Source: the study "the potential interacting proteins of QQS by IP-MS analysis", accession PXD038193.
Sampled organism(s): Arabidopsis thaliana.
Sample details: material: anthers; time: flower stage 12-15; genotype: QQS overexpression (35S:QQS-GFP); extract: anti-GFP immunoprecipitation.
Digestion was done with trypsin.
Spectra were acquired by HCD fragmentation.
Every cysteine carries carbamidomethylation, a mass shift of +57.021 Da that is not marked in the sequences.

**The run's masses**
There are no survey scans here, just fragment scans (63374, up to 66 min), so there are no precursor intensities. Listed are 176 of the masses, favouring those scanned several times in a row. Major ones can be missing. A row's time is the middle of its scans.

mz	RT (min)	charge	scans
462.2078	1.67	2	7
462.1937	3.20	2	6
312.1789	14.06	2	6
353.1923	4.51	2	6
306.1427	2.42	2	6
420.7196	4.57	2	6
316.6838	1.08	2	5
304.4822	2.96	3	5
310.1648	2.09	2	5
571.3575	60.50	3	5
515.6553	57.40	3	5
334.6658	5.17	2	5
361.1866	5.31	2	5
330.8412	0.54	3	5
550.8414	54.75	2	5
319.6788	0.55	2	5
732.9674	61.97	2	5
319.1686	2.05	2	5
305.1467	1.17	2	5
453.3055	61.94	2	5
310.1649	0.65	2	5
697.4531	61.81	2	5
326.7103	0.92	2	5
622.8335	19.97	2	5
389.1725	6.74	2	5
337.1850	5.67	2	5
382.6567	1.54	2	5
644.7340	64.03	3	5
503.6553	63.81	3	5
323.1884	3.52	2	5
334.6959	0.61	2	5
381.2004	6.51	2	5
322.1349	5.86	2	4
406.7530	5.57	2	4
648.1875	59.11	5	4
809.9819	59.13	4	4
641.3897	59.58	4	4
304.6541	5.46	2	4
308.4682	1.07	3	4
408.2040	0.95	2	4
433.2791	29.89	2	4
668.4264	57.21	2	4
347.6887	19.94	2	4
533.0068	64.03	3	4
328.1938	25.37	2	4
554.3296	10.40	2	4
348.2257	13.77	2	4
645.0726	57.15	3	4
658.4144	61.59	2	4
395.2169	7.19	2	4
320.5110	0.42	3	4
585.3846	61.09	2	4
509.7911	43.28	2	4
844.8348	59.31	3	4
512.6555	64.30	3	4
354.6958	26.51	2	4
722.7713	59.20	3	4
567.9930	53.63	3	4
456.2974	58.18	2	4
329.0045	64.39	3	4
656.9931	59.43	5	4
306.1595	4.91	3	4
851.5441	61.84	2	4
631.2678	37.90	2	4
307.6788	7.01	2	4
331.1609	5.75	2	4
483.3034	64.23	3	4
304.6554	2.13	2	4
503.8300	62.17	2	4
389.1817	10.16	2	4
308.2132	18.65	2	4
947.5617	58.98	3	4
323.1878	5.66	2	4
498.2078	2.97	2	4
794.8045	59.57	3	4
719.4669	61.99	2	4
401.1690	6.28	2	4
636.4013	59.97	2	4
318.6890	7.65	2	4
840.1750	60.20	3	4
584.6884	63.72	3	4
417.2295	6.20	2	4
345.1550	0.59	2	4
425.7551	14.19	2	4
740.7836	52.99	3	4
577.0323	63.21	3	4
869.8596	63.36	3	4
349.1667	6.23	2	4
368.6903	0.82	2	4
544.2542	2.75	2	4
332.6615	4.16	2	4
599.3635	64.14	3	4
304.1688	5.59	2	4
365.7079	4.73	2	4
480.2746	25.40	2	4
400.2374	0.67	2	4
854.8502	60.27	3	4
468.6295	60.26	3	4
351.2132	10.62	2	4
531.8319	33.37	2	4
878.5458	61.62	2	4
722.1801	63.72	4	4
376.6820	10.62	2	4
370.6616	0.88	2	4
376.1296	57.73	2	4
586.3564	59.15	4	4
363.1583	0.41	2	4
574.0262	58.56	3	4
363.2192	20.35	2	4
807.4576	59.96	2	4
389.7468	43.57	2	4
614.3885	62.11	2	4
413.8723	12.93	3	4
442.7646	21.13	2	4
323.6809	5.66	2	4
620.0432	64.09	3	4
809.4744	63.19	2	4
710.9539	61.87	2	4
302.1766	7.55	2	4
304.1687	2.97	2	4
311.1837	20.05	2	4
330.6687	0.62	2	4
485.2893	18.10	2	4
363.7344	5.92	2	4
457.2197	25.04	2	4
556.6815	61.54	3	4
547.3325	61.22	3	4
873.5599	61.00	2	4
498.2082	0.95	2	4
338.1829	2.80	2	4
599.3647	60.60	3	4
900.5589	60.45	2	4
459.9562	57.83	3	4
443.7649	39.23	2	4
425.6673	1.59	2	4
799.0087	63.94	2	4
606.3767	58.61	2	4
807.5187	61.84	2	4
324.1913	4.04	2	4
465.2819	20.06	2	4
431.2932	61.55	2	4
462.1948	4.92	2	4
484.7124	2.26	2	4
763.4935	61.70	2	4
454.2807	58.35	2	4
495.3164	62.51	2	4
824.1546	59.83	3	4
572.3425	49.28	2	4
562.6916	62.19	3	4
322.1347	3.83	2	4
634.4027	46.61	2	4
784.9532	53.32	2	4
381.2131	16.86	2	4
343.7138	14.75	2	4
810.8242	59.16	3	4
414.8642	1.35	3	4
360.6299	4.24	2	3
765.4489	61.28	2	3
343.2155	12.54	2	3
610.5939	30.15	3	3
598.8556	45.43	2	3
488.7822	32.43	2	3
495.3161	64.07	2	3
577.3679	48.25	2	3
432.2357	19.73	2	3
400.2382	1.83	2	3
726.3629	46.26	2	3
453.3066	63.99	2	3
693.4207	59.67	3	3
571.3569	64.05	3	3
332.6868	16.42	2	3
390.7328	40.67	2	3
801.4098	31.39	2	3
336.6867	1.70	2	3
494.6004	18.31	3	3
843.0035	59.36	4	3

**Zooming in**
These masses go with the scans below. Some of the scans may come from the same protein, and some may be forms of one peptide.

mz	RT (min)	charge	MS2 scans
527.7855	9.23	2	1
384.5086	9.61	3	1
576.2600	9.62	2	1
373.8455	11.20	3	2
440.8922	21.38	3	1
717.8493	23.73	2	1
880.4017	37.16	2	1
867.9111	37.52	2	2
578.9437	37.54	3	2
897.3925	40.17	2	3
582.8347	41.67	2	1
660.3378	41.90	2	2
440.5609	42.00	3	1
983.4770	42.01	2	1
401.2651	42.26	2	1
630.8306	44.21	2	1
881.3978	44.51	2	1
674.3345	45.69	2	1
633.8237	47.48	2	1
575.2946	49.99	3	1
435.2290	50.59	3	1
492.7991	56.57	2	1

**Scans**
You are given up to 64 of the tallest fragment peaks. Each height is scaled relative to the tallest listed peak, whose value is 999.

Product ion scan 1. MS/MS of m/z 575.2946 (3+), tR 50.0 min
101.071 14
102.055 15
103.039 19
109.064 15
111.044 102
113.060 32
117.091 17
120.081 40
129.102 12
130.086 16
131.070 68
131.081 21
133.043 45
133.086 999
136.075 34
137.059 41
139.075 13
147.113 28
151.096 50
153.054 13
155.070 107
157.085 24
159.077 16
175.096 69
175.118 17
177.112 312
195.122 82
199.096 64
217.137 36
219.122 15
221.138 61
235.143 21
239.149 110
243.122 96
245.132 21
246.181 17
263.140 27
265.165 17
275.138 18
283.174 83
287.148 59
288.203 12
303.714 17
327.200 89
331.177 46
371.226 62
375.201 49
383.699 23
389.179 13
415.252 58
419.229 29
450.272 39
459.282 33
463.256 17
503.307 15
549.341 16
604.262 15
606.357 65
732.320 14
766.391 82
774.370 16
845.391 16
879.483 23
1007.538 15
Shortlist: no confident match

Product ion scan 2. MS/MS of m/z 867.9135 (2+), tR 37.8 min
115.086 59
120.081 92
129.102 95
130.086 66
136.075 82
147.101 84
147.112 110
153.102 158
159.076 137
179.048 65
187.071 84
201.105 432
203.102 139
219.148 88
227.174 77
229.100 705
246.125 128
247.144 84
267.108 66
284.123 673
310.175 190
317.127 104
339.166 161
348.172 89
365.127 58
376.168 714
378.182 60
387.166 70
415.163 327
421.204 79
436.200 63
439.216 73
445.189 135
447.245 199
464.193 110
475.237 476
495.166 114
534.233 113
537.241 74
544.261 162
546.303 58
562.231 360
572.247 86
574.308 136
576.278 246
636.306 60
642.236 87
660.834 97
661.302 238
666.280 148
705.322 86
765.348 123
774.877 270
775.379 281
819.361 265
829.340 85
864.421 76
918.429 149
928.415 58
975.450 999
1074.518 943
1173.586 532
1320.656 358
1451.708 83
Shortlist:
  DAPMFVVGVNEHEYK (prob. 99%)
Source protein: Glyceraldehyde-3-phosphate dehydrogenase GAPC2, cytosolic (GAPC2, Q9FX54) (or a close relative)
Assigned peaks: immonium F at 120.081; y1-H2O+ at 129.102; y1-NH3+ at 130.086; immonium Y at 136.075; y1+ at 147.112; a2+ at 159.076; b2+ at 187.071; internal-PM-CO at 201.105; internal-FV-CO at 219.148; internal-PM at 229.100; internal-FV at 247.144; internal-EH at 267.108; b3+ at 284.123; y2+ at 310.175; internal-PMF at 376.168; internal-MFV at 378.182; a4+ at 387.166; b4+ at 415.163; y3-H2O+ at 421.204; y3+ at 439.216; internal-PMFV at 475.237; a5+ at 534.233; b5+ at 562.231; internal-PMFVV at 574.308; y4+ at 576.278; y11++ at 660.834; b6+ at 661.302; y5+ at 705.322; y13++ at 774.877; y13++ isotope at 775.379; y6+ at 819.361; y7+ at 918.429; y8+ at 975.450; y9+ at 1074.518; y10+ at 1173.586; y11+ at 1320.656; y12+ at 1451.708

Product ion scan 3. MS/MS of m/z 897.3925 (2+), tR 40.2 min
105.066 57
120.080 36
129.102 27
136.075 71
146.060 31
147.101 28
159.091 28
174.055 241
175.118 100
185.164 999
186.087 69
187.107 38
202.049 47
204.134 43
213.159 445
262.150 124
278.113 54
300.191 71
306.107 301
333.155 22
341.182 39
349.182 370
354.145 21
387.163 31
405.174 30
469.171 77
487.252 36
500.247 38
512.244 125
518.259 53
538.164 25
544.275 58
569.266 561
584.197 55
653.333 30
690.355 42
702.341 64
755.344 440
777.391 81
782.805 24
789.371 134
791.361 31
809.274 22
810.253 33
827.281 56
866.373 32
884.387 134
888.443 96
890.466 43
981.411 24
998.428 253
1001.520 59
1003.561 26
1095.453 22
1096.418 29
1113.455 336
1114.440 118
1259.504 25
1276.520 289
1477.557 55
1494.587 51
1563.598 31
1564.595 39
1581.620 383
Shortlist:
  LVSW[+31.9898]YDNEWGYSSR (prob. 90%)
Source protein: Glyceraldehyde-3-phosphate dehydrogenase GAPC2, cytosolic (GAPC2, Q9FX54) (or a close relative)
Assigned peaks: immonium Y at 136.075; immonium W at 159.091; y1+ at 175.118; a2+ at 185.164; internal-VS at 187.107; b2+ at 213.159; y2+ at 262.150; internal-SW[+31.9898]-CO at 278.113; b3+ at 300.191; internal-SW[+31.9898] at 306.107; y3+ at 349.182; internal-VSW[+31.9898]-H2O at 387.163; internal-VSW[+31.9898] at 405.174; internal-SW[+31.9898]Y at 469.171; b4-H2O+ at 500.247; y4+ at 512.244; b4+ at 518.259; y5+ at 569.266; internal-SW[+31.9898]YD at 584.197; y6+ at 755.344; y12-NH3++ at 782.805; y7-H2O+ at 866.373; y7+ at 884.387; y8-NH3+ at 981.411; y8+ at 998.428; y9-H2O+ at 1095.453; y9+ at 1113.455; y10-NH3+ at 1259.504; y10+ at 1276.520; y11-NH3+ at 1477.557; y11+ at 1494.587; y12-H2O+ at 1563.598; y12-NH3+ at 1564.595; y12+ at 1581.620

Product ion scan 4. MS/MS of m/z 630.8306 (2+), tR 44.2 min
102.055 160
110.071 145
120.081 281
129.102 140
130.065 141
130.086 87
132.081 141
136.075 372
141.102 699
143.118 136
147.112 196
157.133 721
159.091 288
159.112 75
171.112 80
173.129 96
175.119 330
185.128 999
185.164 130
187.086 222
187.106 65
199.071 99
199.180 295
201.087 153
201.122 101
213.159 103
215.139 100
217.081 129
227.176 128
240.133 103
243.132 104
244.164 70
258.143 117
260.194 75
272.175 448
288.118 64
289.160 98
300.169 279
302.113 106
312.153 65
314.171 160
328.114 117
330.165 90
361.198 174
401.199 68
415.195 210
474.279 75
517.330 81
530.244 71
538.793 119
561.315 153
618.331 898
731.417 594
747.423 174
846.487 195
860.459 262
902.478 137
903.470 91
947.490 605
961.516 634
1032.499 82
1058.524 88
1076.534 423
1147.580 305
Shortlist:
  LAESELGSLWR (prob. 99%)
Source protein: DExH-box ATP-dependent RNA helicase DExH15 chloroplastic (ISE2, B9DFG3)
Assigned peaks: immonium E at 102.055; internal-LG-CO at 143.118; a2+ at 157.133; immonium W at 159.091; internal-LG at 171.112; internal-SL-CO at 173.129; y1+ at 175.119; b2+ at 185.128; internal-ES-H2O at 199.071; internal-AE at 201.087; internal-SL at 201.122; internal-EL-CO at 215.139; internal-ES at 217.081; internal-LGS-H2O at 240.133; internal-EL at 243.132; internal-LGS at 258.143; internal-AES at 288.118; internal-SEL-H2O at 312.153; b3+ at 314.171; internal-SEL at 330.165; y2+ at 361.198; b4+ at 401.199; y3+ at 474.279; b5+ at 530.244; y4+ at 561.315; y5+ at 618.331; y6+ at 731.417; y7+ at 860.459; y8+ at 947.490; y9-H2O+ at 1058.524; y9+ at 1076.534; y10+ at 1147.580
Probably co-isolated: LWDVETGSLIK, charge 2, m/z 630.85; its peaks: y1+ at 147.112; y2+ at 260.194; b2+ at 300.169; b3+ at 415.195; y5+ at 517.330; y7+ at 747.423; y8+ at 846.487; y9+ at 961.516

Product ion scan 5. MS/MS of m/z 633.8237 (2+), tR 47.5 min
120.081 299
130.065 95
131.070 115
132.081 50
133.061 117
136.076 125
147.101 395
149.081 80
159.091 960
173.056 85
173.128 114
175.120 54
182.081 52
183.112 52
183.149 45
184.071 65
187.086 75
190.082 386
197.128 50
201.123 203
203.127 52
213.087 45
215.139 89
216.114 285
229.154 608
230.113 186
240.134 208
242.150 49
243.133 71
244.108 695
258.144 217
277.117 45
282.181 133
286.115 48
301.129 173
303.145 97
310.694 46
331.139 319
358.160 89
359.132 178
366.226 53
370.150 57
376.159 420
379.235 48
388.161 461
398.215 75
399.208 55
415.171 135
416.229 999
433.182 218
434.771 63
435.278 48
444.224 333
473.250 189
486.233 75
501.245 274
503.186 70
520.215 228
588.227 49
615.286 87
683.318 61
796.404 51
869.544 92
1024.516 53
Shortlist:
  LEDLLMVYDR (prob. 90%)
Source protein: F13K23.5 protein (F13K23.5, Q9LPW9)
Assigned peaks: immonium Y at 136.076; y1+ at 175.120; a2+ at 215.139; b2+ at 243.133; b3+ at 358.160; y5+ at 683.318; y6+ at 796.404; y8+ at 1024.516

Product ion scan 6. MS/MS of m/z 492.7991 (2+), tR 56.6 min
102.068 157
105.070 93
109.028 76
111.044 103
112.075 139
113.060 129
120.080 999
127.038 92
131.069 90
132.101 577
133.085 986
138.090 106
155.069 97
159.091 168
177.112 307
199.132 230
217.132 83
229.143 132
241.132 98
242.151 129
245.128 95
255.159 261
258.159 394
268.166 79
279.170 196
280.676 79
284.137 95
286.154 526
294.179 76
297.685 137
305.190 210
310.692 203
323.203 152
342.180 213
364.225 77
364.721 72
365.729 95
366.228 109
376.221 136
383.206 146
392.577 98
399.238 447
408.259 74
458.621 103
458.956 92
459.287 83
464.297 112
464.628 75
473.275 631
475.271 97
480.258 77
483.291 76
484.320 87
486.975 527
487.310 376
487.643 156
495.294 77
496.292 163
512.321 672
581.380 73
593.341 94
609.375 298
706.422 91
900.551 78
Shortlist:
  WVILPPFL (prob. 99%)
Source protein: Very-long-chain enoyl-CoA reductase (ECR, Q9M2U2)
Assigned peaks: immonium F at 120.080; y1+ at 132.101; immonium W at 159.091; internal-PF-CO at 217.132; internal-PF at 245.128; a2+ at 258.159; y2+ at 279.170; b2+ at 286.154; internal-PPF at 342.180; y3+ at 376.221; b3+ at 399.238; y4+ at 473.275; b4+ at 512.321; a5+ at 581.380; b5+ at 609.375; b6+ at 706.422

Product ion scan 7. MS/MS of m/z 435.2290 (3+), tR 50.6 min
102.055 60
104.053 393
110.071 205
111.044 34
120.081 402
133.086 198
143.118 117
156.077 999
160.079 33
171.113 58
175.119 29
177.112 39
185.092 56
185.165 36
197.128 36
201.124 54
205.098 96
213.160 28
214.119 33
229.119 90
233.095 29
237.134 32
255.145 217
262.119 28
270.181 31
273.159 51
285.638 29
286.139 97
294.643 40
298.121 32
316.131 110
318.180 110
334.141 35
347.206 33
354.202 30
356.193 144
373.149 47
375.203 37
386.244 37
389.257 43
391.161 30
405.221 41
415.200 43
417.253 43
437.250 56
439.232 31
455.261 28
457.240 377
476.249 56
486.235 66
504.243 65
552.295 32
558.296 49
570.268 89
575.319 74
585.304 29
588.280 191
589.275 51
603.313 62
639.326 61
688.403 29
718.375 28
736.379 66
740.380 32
Shortlist:
  FGIVEGLMTTVH (prob. 99%)
Source protein: Glyceraldehyde-3-phosphate dehydrogenase GAPC2, cytosolic (GAPC2, Q9FX54) (or a close relative)
Assigned peaks: immonium E at 102.055; immonium M at 104.053; immonium H at 110.071; immonium F at 120.081; internal-GI-CO at 143.118; y1+ at 156.077; internal-GI at 171.113; internal-IV-CO at 185.165; internal-TV at 201.124; b2+ at 205.098; internal-IV at 213.160; internal-VE at 229.119; internal-MT at 233.095; y2-H2O+ at 237.134; y2+ at 255.145; internal-GIV at 270.181; y5-H2O++ at 285.638; internal-VEG at 286.139; y5++ at 294.643; internal-MTT-H2O at 316.131; b3+ at 318.180; internal-MTT at 334.141; y3+ at 356.193; a4+ at 389.257; b4+ at 417.253; y4-H2O+ at 439.232; y4+ at 457.240; y5-H2O+ at 570.268; a6+ at 575.319; b6-H2O+ at 585.304; y5+ at 588.280; b6+ at 603.313; y7-H2O+ at 740.380

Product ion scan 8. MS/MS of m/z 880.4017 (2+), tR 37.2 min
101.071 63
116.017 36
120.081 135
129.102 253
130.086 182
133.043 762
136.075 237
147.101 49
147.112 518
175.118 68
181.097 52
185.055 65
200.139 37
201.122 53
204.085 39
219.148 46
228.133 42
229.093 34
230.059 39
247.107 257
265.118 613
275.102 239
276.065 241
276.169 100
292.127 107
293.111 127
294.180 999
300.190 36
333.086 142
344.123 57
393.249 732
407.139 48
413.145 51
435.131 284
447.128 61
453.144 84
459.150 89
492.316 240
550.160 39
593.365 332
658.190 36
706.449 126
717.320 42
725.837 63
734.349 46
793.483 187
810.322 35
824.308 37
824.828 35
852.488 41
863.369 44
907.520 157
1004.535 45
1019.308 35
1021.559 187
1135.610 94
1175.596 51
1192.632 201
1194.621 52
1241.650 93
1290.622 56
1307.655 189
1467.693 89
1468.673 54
Shortlist:
  EYCDGNNNSLTVVFK (prob. 99%)
Source protein: Very-long-chain enoyl-CoA reductase (ECR, Q9M2U2)
Assigned peaks: immonium F at 120.081; y1-H2O+ at 129.102; y1-NH3+ at 130.086; immonium C(cam) at 133.043; immonium Y at 136.075; y1+ at 147.112; internal-SL at 201.122; internal-NN at 229.093; a2+ at 265.118; b2-H2O+ at 275.102; internal-CD at 276.065; y2-H2O+ at 276.169; b2+ at 293.111; y2+ at 294.180; internal-TVV at 300.190; internal-CDG at 333.086; y3+ at 393.249; b3-H2O+ at 435.131; internal-CDGN at 447.128; b3+ at 453.144; y4+ at 492.316; b4-H2O+ at 550.160; y5+ at 593.365; y6+ at 706.449; y13-NH3++ at 725.837; y13++ at 734.349; y7+ at 793.483; y8+ at 907.520; y9-NH3+ at 1004.535; y9+ at 1021.559; y10+ at 1135.610; y11-NH3+ at 1175.596; y11+ at 1192.632; y12-NH3+ at 1290.622; y12+ at 1307.655; y13+ at 1467.693

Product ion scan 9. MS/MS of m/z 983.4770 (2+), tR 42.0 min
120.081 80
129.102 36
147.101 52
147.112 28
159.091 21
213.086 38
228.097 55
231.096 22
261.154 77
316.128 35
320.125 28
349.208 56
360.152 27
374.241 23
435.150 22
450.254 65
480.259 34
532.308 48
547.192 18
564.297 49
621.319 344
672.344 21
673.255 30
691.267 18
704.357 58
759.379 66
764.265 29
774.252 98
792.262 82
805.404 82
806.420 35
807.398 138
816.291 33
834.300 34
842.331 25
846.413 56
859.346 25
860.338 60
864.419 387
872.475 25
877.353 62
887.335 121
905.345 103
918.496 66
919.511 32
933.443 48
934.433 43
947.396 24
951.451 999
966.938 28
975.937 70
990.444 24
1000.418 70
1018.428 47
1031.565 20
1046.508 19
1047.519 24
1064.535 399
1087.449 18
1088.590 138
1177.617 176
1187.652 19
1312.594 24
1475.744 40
Shortlist:
  ETFGDDNVGLLTGDSAINK (prob. 99%)
Source protein: DExH-box ATP-dependent RNA helicase DExH15 chloroplastic (ISE2, B9DFG3)
Assigned peaks: immonium F at 120.081; y1-H2O+ at 129.102; y1+ at 147.112; b2-H2O+ at 213.086; b2+ at 231.096; y2+ at 261.154; b3-H2O+ at 360.152; y3+ at 374.241; y5+ at 532.308; y7+ at 704.357; y8+ at 805.404; b8-H2O+ at 860.338; y9+ at 918.496; y10+ at 1031.565; y11+ at 1088.590; y12+ at 1187.652

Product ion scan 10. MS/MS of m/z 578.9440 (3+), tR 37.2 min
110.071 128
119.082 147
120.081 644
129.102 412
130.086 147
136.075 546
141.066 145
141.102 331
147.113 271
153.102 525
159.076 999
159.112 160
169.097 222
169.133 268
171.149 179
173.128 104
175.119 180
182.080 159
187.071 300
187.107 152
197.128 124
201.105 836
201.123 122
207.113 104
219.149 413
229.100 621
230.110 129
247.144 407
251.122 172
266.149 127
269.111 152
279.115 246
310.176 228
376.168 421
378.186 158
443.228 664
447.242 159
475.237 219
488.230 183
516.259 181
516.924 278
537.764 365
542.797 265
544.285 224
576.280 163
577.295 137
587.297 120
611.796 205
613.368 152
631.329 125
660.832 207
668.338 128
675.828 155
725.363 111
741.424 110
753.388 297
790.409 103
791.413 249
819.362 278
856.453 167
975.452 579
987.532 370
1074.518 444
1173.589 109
The same neutral mass as scan 2, in a different charge state. Recurring here: that scan's y1+, y2+, y4+, y6+, y8+, y9+, y10+ and y11++.
Shortlist:
  DAPMFVVGVNEHEYK (prob. 99%)
Source protein: Glyceraldehyde-3-phosphate dehydrogenase GAPC2, cytosolic (GAPC2, Q9FX54) (or a close relative)
Assigned peaks: immonium H at 110.071; immonium F at 120.081; y1-H2O+ at 129.102; y1-NH3+ at 130.086; immonium Y at 136.075; y1+ at 147.113; a2+ at 159.076; b2+ at 187.071; y2+ at 310.176; internal-PMF at 376.168; internal-MFV at 378.186; internal-PMFV at 475.237; y8++ at 488.230; y13+++ at 516.924; y9++ at 537.764; y4+ at 576.280; y10++ at 587.297; internal-PMFVVG at 631.329; y11++ at 660.832; y6+ at 819.362; y8+ at 975.452; y9+ at 1074.518; y10+ at 1173.589

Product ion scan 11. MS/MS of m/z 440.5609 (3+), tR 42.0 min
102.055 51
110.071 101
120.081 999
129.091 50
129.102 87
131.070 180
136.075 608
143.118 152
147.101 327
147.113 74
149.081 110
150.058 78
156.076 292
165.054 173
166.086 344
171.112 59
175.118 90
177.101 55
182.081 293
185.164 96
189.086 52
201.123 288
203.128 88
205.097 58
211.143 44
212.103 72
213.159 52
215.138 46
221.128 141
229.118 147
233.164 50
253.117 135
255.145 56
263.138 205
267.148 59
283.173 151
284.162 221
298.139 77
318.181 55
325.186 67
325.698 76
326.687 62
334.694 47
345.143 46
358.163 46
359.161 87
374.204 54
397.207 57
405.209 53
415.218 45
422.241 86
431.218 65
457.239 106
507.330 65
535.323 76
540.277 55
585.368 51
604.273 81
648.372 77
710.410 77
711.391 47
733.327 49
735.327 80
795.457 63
Compared with scan 7, this peptide measures about 16.00 Da heavier. Shared peaks include that scan's b2+, b3+, y1+, y2+ and y4+. Moved by the same mass: scan 7's y5+ to 604.273.
Shortlist:
  FGIVEGLM[+15.9949]TTVH (prob. 75%)
  another sequence or form (prob. 25%)
Source protein: Glyceraldehyde-3-phosphate dehydrogenase GAPC2, cytosolic (GAPC2, Q9FX54) (or a close relative), if the peptide is right
Assigned peaks: immonium E at 102.055; immonium H at 110.071; immonium F at 120.081; y1+ at 156.076; a2+ at 177.101; b2+ at 205.097; y2+ at 255.145; b3+ at 318.181; y4+ at 457.239; y5-CH4SO+ at 540.277; y5+ at 604.273

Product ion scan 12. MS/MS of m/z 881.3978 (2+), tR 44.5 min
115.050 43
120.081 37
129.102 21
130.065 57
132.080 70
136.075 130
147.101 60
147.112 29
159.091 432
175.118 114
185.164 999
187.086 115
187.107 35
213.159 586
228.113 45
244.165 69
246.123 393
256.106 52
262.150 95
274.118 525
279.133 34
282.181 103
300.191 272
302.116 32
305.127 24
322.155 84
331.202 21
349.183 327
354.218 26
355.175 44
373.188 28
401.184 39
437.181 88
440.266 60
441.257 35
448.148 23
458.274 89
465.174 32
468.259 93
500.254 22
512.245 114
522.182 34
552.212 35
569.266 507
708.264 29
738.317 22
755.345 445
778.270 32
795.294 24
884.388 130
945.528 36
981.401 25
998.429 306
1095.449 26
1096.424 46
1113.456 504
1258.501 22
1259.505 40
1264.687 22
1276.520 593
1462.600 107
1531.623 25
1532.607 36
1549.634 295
Against scan 3, the neutral mass is about 31.99 Da lighter. Shared peaks include scan 3's y3+, y4+, y5+, y6+, y7+, y8+, y9+ and y10+. Moved by the same mass: scan 3's y11+ to 1462.600, y12+ to 1549.634.
Shortlist:
  LVSWYDNEWGYSSR (prob. 99%)
Source protein: Glyceraldehyde-3-phosphate dehydrogenase GAPC2, cytosolic (GAPC2, Q9FX54) (or a close relative)
Assigned peaks: immonium Y at 136.075; immonium W at 159.091; y1+ at 175.118; a2+ at 185.164; internal-VS at 187.107; b2+ at 213.159; internal-SW-CO at 246.123; internal-SW-H2O at 256.106; y2+ at 262.150; internal-SW at 274.118; b3-H2O+ at 282.181; b3+ at 300.191; y3+ at 349.183; internal-VSW-H2O at 355.175; internal-VSW at 373.188; internal-SWY at 437.181; internal-WYD at 465.174; b4-H2O+ at 468.259; y4+ at 512.245; internal-YDNE at 522.182; y5+ at 569.266; y6-NH3+ at 738.317; y6+ at 755.345; y7+ at 884.388; y8-NH3+ at 981.401; y8+ at 998.429; y9-H2O+ at 1095.449; y9-NH3+ at 1096.424; y9+ at 1113.456; y10-H2O+ at 1258.501; y10-NH3+ at 1259.505; y10+ at 1276.520; y11+ at 1462.600; y12-H2O+ at 1531.623; y12-NH3+ at 1532.607; y12+ at 1549.634

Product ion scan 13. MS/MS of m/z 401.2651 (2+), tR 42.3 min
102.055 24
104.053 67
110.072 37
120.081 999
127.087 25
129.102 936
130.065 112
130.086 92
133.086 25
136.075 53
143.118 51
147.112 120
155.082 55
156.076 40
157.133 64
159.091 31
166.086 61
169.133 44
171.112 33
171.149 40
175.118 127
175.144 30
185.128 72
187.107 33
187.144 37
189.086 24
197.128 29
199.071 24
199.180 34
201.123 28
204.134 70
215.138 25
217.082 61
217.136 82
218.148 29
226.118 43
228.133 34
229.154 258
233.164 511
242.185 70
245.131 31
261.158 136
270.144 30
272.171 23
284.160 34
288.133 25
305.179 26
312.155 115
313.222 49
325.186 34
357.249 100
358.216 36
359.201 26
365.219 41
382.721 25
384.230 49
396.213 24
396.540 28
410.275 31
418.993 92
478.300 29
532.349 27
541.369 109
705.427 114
Shortlist: no reliable match

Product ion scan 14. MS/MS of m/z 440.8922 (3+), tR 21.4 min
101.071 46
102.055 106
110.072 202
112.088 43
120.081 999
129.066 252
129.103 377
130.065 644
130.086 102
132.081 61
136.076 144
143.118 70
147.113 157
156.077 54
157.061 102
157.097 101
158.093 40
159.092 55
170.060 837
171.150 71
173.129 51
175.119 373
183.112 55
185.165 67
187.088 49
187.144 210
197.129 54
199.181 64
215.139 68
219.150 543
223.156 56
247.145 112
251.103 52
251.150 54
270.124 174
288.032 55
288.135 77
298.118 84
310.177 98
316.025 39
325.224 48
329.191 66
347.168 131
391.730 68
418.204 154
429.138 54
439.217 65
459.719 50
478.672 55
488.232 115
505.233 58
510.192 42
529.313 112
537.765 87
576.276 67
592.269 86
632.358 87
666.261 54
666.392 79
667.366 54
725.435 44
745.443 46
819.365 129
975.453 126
Against scan 10, the neutral mass is about 414.16 Da lighter. The peaks in common include that scan's y1+, y2+, y4+, y6+, y8+, y8++ and y9++.
Shortlist:
  FVVGVNEHEYK (prob. 99%)
Source protein: Glyceraldehyde-3-phosphate dehydrogenase GAPC2, cytosolic (GAPC2, Q9FX54) (or a close relative)
Assigned peaks: immonium E at 102.055; immonium H at 110.072; immonium F at 120.081; y1-H2O+ at 129.103; y1-NH3+ at 130.086; immonium Y at 136.076; y1+ at 147.113; a2+ at 219.150; b2+ at 247.145; y2+ at 310.177; y3+ at 439.217; y7++ at 459.719; y8++ at 488.232; internal-NEHE at 510.192; y9++ at 537.765; y4+ at 576.276; y6+ at 819.365; y8+ at 975.453

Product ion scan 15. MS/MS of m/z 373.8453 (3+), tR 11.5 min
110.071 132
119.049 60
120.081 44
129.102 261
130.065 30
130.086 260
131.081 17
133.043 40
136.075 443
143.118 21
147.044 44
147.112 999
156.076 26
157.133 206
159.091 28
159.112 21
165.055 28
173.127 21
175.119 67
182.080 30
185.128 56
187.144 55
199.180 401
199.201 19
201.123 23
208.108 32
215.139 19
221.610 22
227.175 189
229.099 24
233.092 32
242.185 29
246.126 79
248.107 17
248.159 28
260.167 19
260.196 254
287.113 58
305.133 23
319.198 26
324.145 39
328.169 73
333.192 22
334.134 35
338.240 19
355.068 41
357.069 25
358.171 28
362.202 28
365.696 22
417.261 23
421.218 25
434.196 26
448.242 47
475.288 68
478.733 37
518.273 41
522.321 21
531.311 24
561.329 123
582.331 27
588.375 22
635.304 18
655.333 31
Shortlist:
  YDSVHGQWK (prob. 98%)
Source protein: Glyceraldehyde-3-phosphate dehydrogenase GAPC2, cytosolic (GAPC2, Q9FX54) (or a close relative)
Assigned peaks: immonium H at 110.071; y1-H2O+ at 129.102; y1-NH3+ at 130.086; immonium Y at 136.075; y1+ at 147.112; immonium W at 159.091; y5++ at 328.169; y2+ at 333.192; y7++ at 421.218; y8++ at 478.733; y4+ at 518.273; y5+ at 655.333

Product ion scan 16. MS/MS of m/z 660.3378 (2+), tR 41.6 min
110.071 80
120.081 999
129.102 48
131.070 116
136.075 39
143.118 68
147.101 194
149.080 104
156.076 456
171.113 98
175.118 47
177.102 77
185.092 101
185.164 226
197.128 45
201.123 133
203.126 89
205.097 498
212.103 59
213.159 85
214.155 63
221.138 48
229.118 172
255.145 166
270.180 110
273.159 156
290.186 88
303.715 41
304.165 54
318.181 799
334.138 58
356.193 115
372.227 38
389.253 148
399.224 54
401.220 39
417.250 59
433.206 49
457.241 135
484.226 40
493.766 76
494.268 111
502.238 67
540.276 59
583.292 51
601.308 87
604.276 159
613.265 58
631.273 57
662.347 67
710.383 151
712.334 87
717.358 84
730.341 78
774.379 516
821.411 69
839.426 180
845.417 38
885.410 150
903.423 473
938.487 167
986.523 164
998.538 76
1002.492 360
Compared with scan 7, this peptide measures about 16.00 Da heavier. Recurring here: scan 7's b2+, b3+, b4+, y1+, y2+, y3+ and y4+. Shifted by that mass: scan 7's y5+ to 604.276.
Shortlist:
  FGIVEGLM[+15.9949]TTVH (prob. 99%)
Source protein: Glyceraldehyde-3-phosphate dehydrogenase GAPC2, cytosolic (GAPC2, Q9FX54) (or a close relative)
Assigned peaks: immonium H at 110.071; immonium F at 120.081; internal-GI-CO at 143.118; y1+ at 156.076; internal-GI at 171.113; a2+ at 177.102; internal-IV-CO at 185.164; internal-TV at 201.123; b2+ at 205.097; internal-IV at 213.159; internal-VE at 229.118; y2+ at 255.145; internal-GIV at 270.180; a3+ at 290.186; b3+ at 318.181; y3+ at 356.193; a4+ at 389.253; internal-GIVE at 399.224; b4+ at 417.250; y4+ at 457.241; y5-CH4SO+ at 540.276; y5+ at 604.276; y7-CH4SO+ at 710.383; y6+ at 717.358; y7+ at 774.379; y8-CH4SO+ at 839.426; b8-H2O+ at 845.417; y8-H2O+ at 885.410; y8+ at 903.423; y9-CH4SO+ at 938.487; y9+ at 1002.492

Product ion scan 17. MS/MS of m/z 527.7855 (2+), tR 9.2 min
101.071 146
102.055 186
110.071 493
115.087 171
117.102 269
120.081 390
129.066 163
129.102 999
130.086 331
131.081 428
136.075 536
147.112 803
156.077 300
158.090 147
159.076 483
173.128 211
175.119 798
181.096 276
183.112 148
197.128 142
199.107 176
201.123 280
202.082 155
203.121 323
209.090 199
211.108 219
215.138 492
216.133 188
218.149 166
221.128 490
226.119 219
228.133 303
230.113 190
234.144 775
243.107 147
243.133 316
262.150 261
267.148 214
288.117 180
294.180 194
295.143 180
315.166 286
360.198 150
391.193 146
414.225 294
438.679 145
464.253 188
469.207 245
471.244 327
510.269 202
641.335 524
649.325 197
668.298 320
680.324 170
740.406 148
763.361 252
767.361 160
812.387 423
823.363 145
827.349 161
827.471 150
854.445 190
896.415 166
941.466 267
Shortlist:
  ISNVIHESR (prob. 99%)
Source protein: DExH-box ATP-dependent RNA helicase DExH15 chloroplastic (ISE2, B9DFG3)
Assigned peaks: immonium E at 102.055; immonium H at 110.071; y1-NH3+ at 158.090; a2+ at 173.128; y1+ at 175.119; b2-H2O+ at 183.112; b2+ at 201.123; y2+ at 262.150; b3+ at 315.166; y3+ at 391.193; y8++ at 471.244; y5+ at 641.335; y6+ at 740.406; y7+ at 854.445

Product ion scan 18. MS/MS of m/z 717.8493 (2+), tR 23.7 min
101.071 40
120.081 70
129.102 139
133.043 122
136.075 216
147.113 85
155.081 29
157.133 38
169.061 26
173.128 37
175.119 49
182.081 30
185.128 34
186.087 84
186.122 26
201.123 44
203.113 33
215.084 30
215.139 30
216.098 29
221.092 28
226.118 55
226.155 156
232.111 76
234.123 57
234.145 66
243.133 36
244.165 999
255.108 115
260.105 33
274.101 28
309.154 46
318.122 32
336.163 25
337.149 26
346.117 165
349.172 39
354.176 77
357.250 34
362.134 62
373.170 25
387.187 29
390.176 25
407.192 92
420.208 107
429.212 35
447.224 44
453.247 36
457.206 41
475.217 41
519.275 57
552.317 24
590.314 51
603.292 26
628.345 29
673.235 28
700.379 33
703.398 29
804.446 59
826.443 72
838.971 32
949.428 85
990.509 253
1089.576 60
Shortlist:
  ANCVGETLAVADSK (prob. 99%)
Source protein: Probable nucleolar protein 5-1 (NOP5-1, O04658)
Assigned peaks: y1-H2O+ at 129.102; immonium C(cam) at 133.043; y1+ at 147.113; b2-NH3+ at 169.061; b2+ at 186.087; y2+ at 234.145; internal-ADS at 274.101; a3+ at 318.122; b3+ at 346.117; y3+ at 349.172; internal-VADS at 373.170; internal-VGET at 387.187; y4+ at 420.208; y5+ at 519.275; y6+ at 590.314; y7+ at 703.398; y8+ at 804.446; y10+ at 990.509; y11+ at 1089.576

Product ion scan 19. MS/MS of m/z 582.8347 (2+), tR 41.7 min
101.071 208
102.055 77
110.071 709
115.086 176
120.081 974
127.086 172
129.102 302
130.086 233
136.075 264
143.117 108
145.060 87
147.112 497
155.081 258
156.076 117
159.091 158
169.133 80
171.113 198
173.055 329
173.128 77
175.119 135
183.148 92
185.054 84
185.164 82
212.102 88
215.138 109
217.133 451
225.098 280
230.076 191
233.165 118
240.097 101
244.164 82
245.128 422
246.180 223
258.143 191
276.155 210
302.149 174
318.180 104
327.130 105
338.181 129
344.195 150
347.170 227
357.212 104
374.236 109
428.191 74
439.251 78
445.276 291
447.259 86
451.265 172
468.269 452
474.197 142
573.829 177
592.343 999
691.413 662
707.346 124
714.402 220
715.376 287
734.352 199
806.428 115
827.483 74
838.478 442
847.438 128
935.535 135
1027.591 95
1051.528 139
Shortlist:
  HSLLPLLDEK (prob. 99%)
Source protein: DExH-box ATP-dependent RNA helicase DExH15 chloroplastic (ISE2, B9DFG3)
Assigned peaks: immonium E at 102.055; immonium H at 110.071; y1-H2O+ at 129.102; y1-NH3+ at 130.086; y1+ at 147.112; b2+ at 225.098; y2-H2O+ at 258.143; y2+ at 276.155; b3+ at 338.181; internal-PLLD at 439.251; b4+ at 451.265; p-H2O++ at 573.829; y6+ at 714.402; y7+ at 827.483
Probably co-isolated: DGGPFVFAQVK, charge 2, m/z 582.81; its peaks: b2+ at 173.055; b3+ at 230.076; y2+ at 246.180; b4+ at 327.130; y3+ at 374.236; y4+ at 445.276; b5+ at 474.197; y5+ at 592.343; y6+ at 691.413; y7+ at 838.478; y8+ at 935.535

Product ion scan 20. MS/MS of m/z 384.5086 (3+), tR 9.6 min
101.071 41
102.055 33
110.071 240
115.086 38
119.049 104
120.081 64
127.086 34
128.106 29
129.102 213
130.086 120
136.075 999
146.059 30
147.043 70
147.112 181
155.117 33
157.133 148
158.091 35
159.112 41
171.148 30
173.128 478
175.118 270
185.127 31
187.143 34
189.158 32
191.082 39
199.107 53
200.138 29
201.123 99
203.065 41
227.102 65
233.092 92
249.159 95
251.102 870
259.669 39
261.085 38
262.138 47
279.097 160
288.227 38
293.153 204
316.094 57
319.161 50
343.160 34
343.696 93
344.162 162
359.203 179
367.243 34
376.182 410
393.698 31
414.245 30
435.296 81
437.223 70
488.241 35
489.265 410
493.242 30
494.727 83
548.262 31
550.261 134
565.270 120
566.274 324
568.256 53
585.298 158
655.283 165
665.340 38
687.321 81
Relative to scan 15, this peptide measures about 31.99 Da heavier. The peaks in common include scan 15's y1+. Moved by the same mass, divided by the ion's charge: scan 15's y4+ to 550.261, y5+ to 687.321, y5++ to 344.162, y8++ to 494.727.
Shortlist:
  YDSVHGQW[+31.9898]K (prob. 85%)
  another sequence or form (prob. 15%)
Source protein: Glyceraldehyde-3-phosphate dehydrogenase GAPC2, cytosolic (GAPC2, Q9FX54) (or a close relative)
Assigned peaks: immonium Q at 101.071; immonium H at 110.071; y1-H2O+ at 129.102; y1-NH3+ at 130.086; immonium Y at 136.075; y1+ at 147.112; a2+ at 251.102; b2-H2O+ at 261.085; b2+ at 279.097; y5++ at 344.162; y6++ at 393.698; y3+ at 493.242; y8++ at 494.727; y4+ at 550.261; y5+ at 687.321

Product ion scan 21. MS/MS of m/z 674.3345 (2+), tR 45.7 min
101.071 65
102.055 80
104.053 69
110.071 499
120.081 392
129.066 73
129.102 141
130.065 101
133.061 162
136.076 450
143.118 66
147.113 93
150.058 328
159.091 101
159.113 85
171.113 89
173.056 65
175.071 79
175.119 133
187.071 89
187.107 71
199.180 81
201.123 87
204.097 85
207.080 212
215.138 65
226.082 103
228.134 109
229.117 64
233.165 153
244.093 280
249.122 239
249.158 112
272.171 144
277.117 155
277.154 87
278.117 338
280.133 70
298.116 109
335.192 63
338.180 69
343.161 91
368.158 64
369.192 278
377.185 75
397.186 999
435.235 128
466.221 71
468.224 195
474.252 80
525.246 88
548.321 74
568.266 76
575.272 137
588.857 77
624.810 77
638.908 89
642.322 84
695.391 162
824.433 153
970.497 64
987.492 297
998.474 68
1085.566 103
Shortlist:
  SSSVYEFLYPR (prob. 99%)
Source protein: Sec-independent protein translocase protein TATC, chloroplastic (TATC, Q9SJV5)
Assigned peaks: immonium E at 102.055; immonium F at 120.081; immonium Y at 136.076; b2+ at 175.071; y1+ at 175.119; b3-H2O+ at 244.093; y2+ at 272.171; b4-H2O+ at 343.161; y3+ at 435.235; y4+ at 548.321; y5+ at 695.391; y6+ at 824.433; y7+ at 987.492

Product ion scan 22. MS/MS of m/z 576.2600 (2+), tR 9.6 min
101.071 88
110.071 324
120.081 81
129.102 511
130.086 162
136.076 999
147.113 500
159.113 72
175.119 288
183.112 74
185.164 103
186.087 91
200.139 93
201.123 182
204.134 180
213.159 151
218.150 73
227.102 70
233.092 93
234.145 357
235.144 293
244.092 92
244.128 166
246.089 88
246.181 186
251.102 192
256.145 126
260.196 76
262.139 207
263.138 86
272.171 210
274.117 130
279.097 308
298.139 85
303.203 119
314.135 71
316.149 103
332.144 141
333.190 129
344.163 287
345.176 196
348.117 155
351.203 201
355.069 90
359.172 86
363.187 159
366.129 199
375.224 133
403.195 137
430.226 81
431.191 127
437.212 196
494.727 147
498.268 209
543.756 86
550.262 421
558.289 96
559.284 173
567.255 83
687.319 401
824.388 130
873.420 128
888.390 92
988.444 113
Shortlist:
  YDSVHGQW[+31.9898]K (prob. 45%)
  another sequence or form (prob. 55%)
Source protein: Glyceraldehyde-3-phosphate dehydrogenase GAPC2, cytosolic (GAPC2, Q9FX54) (or a close relative), if the peptide is right
Assigned peaks: immonium Q at 101.071; immonium H at 110.071; y1-H2O+ at 129.102; y1-NH3+ at 130.086; immonium Y at 136.076; y1+ at 147.113; internal-GQ at 186.087; a2+ at 251.102; b2+ at 279.097; y5++ at 344.163; b3-H2O+ at 348.117; b3+ at 366.129; y7++ at 437.212; y8++ at 494.727; y4+ at 550.262; p-H2O++ at 567.255; y5+ at 687.319; y7+ at 873.420; y8+ at 988.444

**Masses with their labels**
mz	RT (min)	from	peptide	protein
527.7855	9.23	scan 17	ISNVIHESR	ISE2
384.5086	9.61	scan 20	YDSVHGQW[+31.9898]K	GAPC2 (or a close relative)
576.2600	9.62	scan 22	YDSVHGQW[+31.9898]K (only a guess)	GAPC2 (or a close relative), if the peptide is right
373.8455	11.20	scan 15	YDSVHGQWK	GAPC2 (or a close relative)
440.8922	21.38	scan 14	FVVGVNEHEYK	GAPC2 (or a close relative)
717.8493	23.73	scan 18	ANCVGETLAVADSK	NOP5-1
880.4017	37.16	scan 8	EYCDGNNNSLTVVFK	ECR
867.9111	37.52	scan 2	DAPMFVVGVNEHEYK	GAPC2 (or a close relative)
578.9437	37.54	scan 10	DAPMFVVGVNEHEYK	GAPC2 (or a close relative)
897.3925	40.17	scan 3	LVSW[+31.9898]YDNEWGYSSR	GAPC2 (or a close relative)
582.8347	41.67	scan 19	HSLLPLLDEK	ISE2
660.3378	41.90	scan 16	FGIVEGLM[+15.9949]TTVH	GAPC2 (or a close relative)
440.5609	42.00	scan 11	FGIVEGLM[+15.9949]TTVH (uncertain)	GAPC2 (or a close relative), if the peptide is right
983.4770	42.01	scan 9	ETFGDDNVGLLTGDSAINK	ISE2
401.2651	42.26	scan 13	no label	-
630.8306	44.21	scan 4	LAESELGSLWR	ISE2
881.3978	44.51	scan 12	LVSWYDNEWGYSSR	GAPC2 (or a close relative)
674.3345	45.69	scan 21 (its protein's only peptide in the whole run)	SSSVYEFLYPR	TATC (rests on one peptide)
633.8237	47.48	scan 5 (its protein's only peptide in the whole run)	LEDLLMVYDR	F13K23.5 (rests on one peptide)
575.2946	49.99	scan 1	no label	-
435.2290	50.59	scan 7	FGIVEGLMTTVH	GAPC2 (or a close relative)
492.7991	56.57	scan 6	WVILPPFL	ECR

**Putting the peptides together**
- Scans 2, 3, 7, 10, 12, 14, 15, 16 and 20: 5 peptides of Glyceraldehyde-3-phosphate dehydrogenase GAPC2, cytosolic (GAPC2, Q9FX54). These scans cover residues 51-59, 131-145, 172-183 and 314-327 of its 338 residues. Each could also come from a close relative. Scans 11 and 22 may belong here too.
- Scans 4, 9, 17 and 19: 4 peptides of DExH-box ATP-dependent RNA helicase DExH15 chloroplastic (ISE2, B9DFG3). These scans cover residues 219-237, 346-355, 869-879 and 984-992 of its 1171 residues.
- Scans 6 and 8: 2 peptides of Very-long-chain enoyl-CoA reductase (ECR, Q9M2U2). These scans cover residues 70-84 and 303-310 of its 310 residues.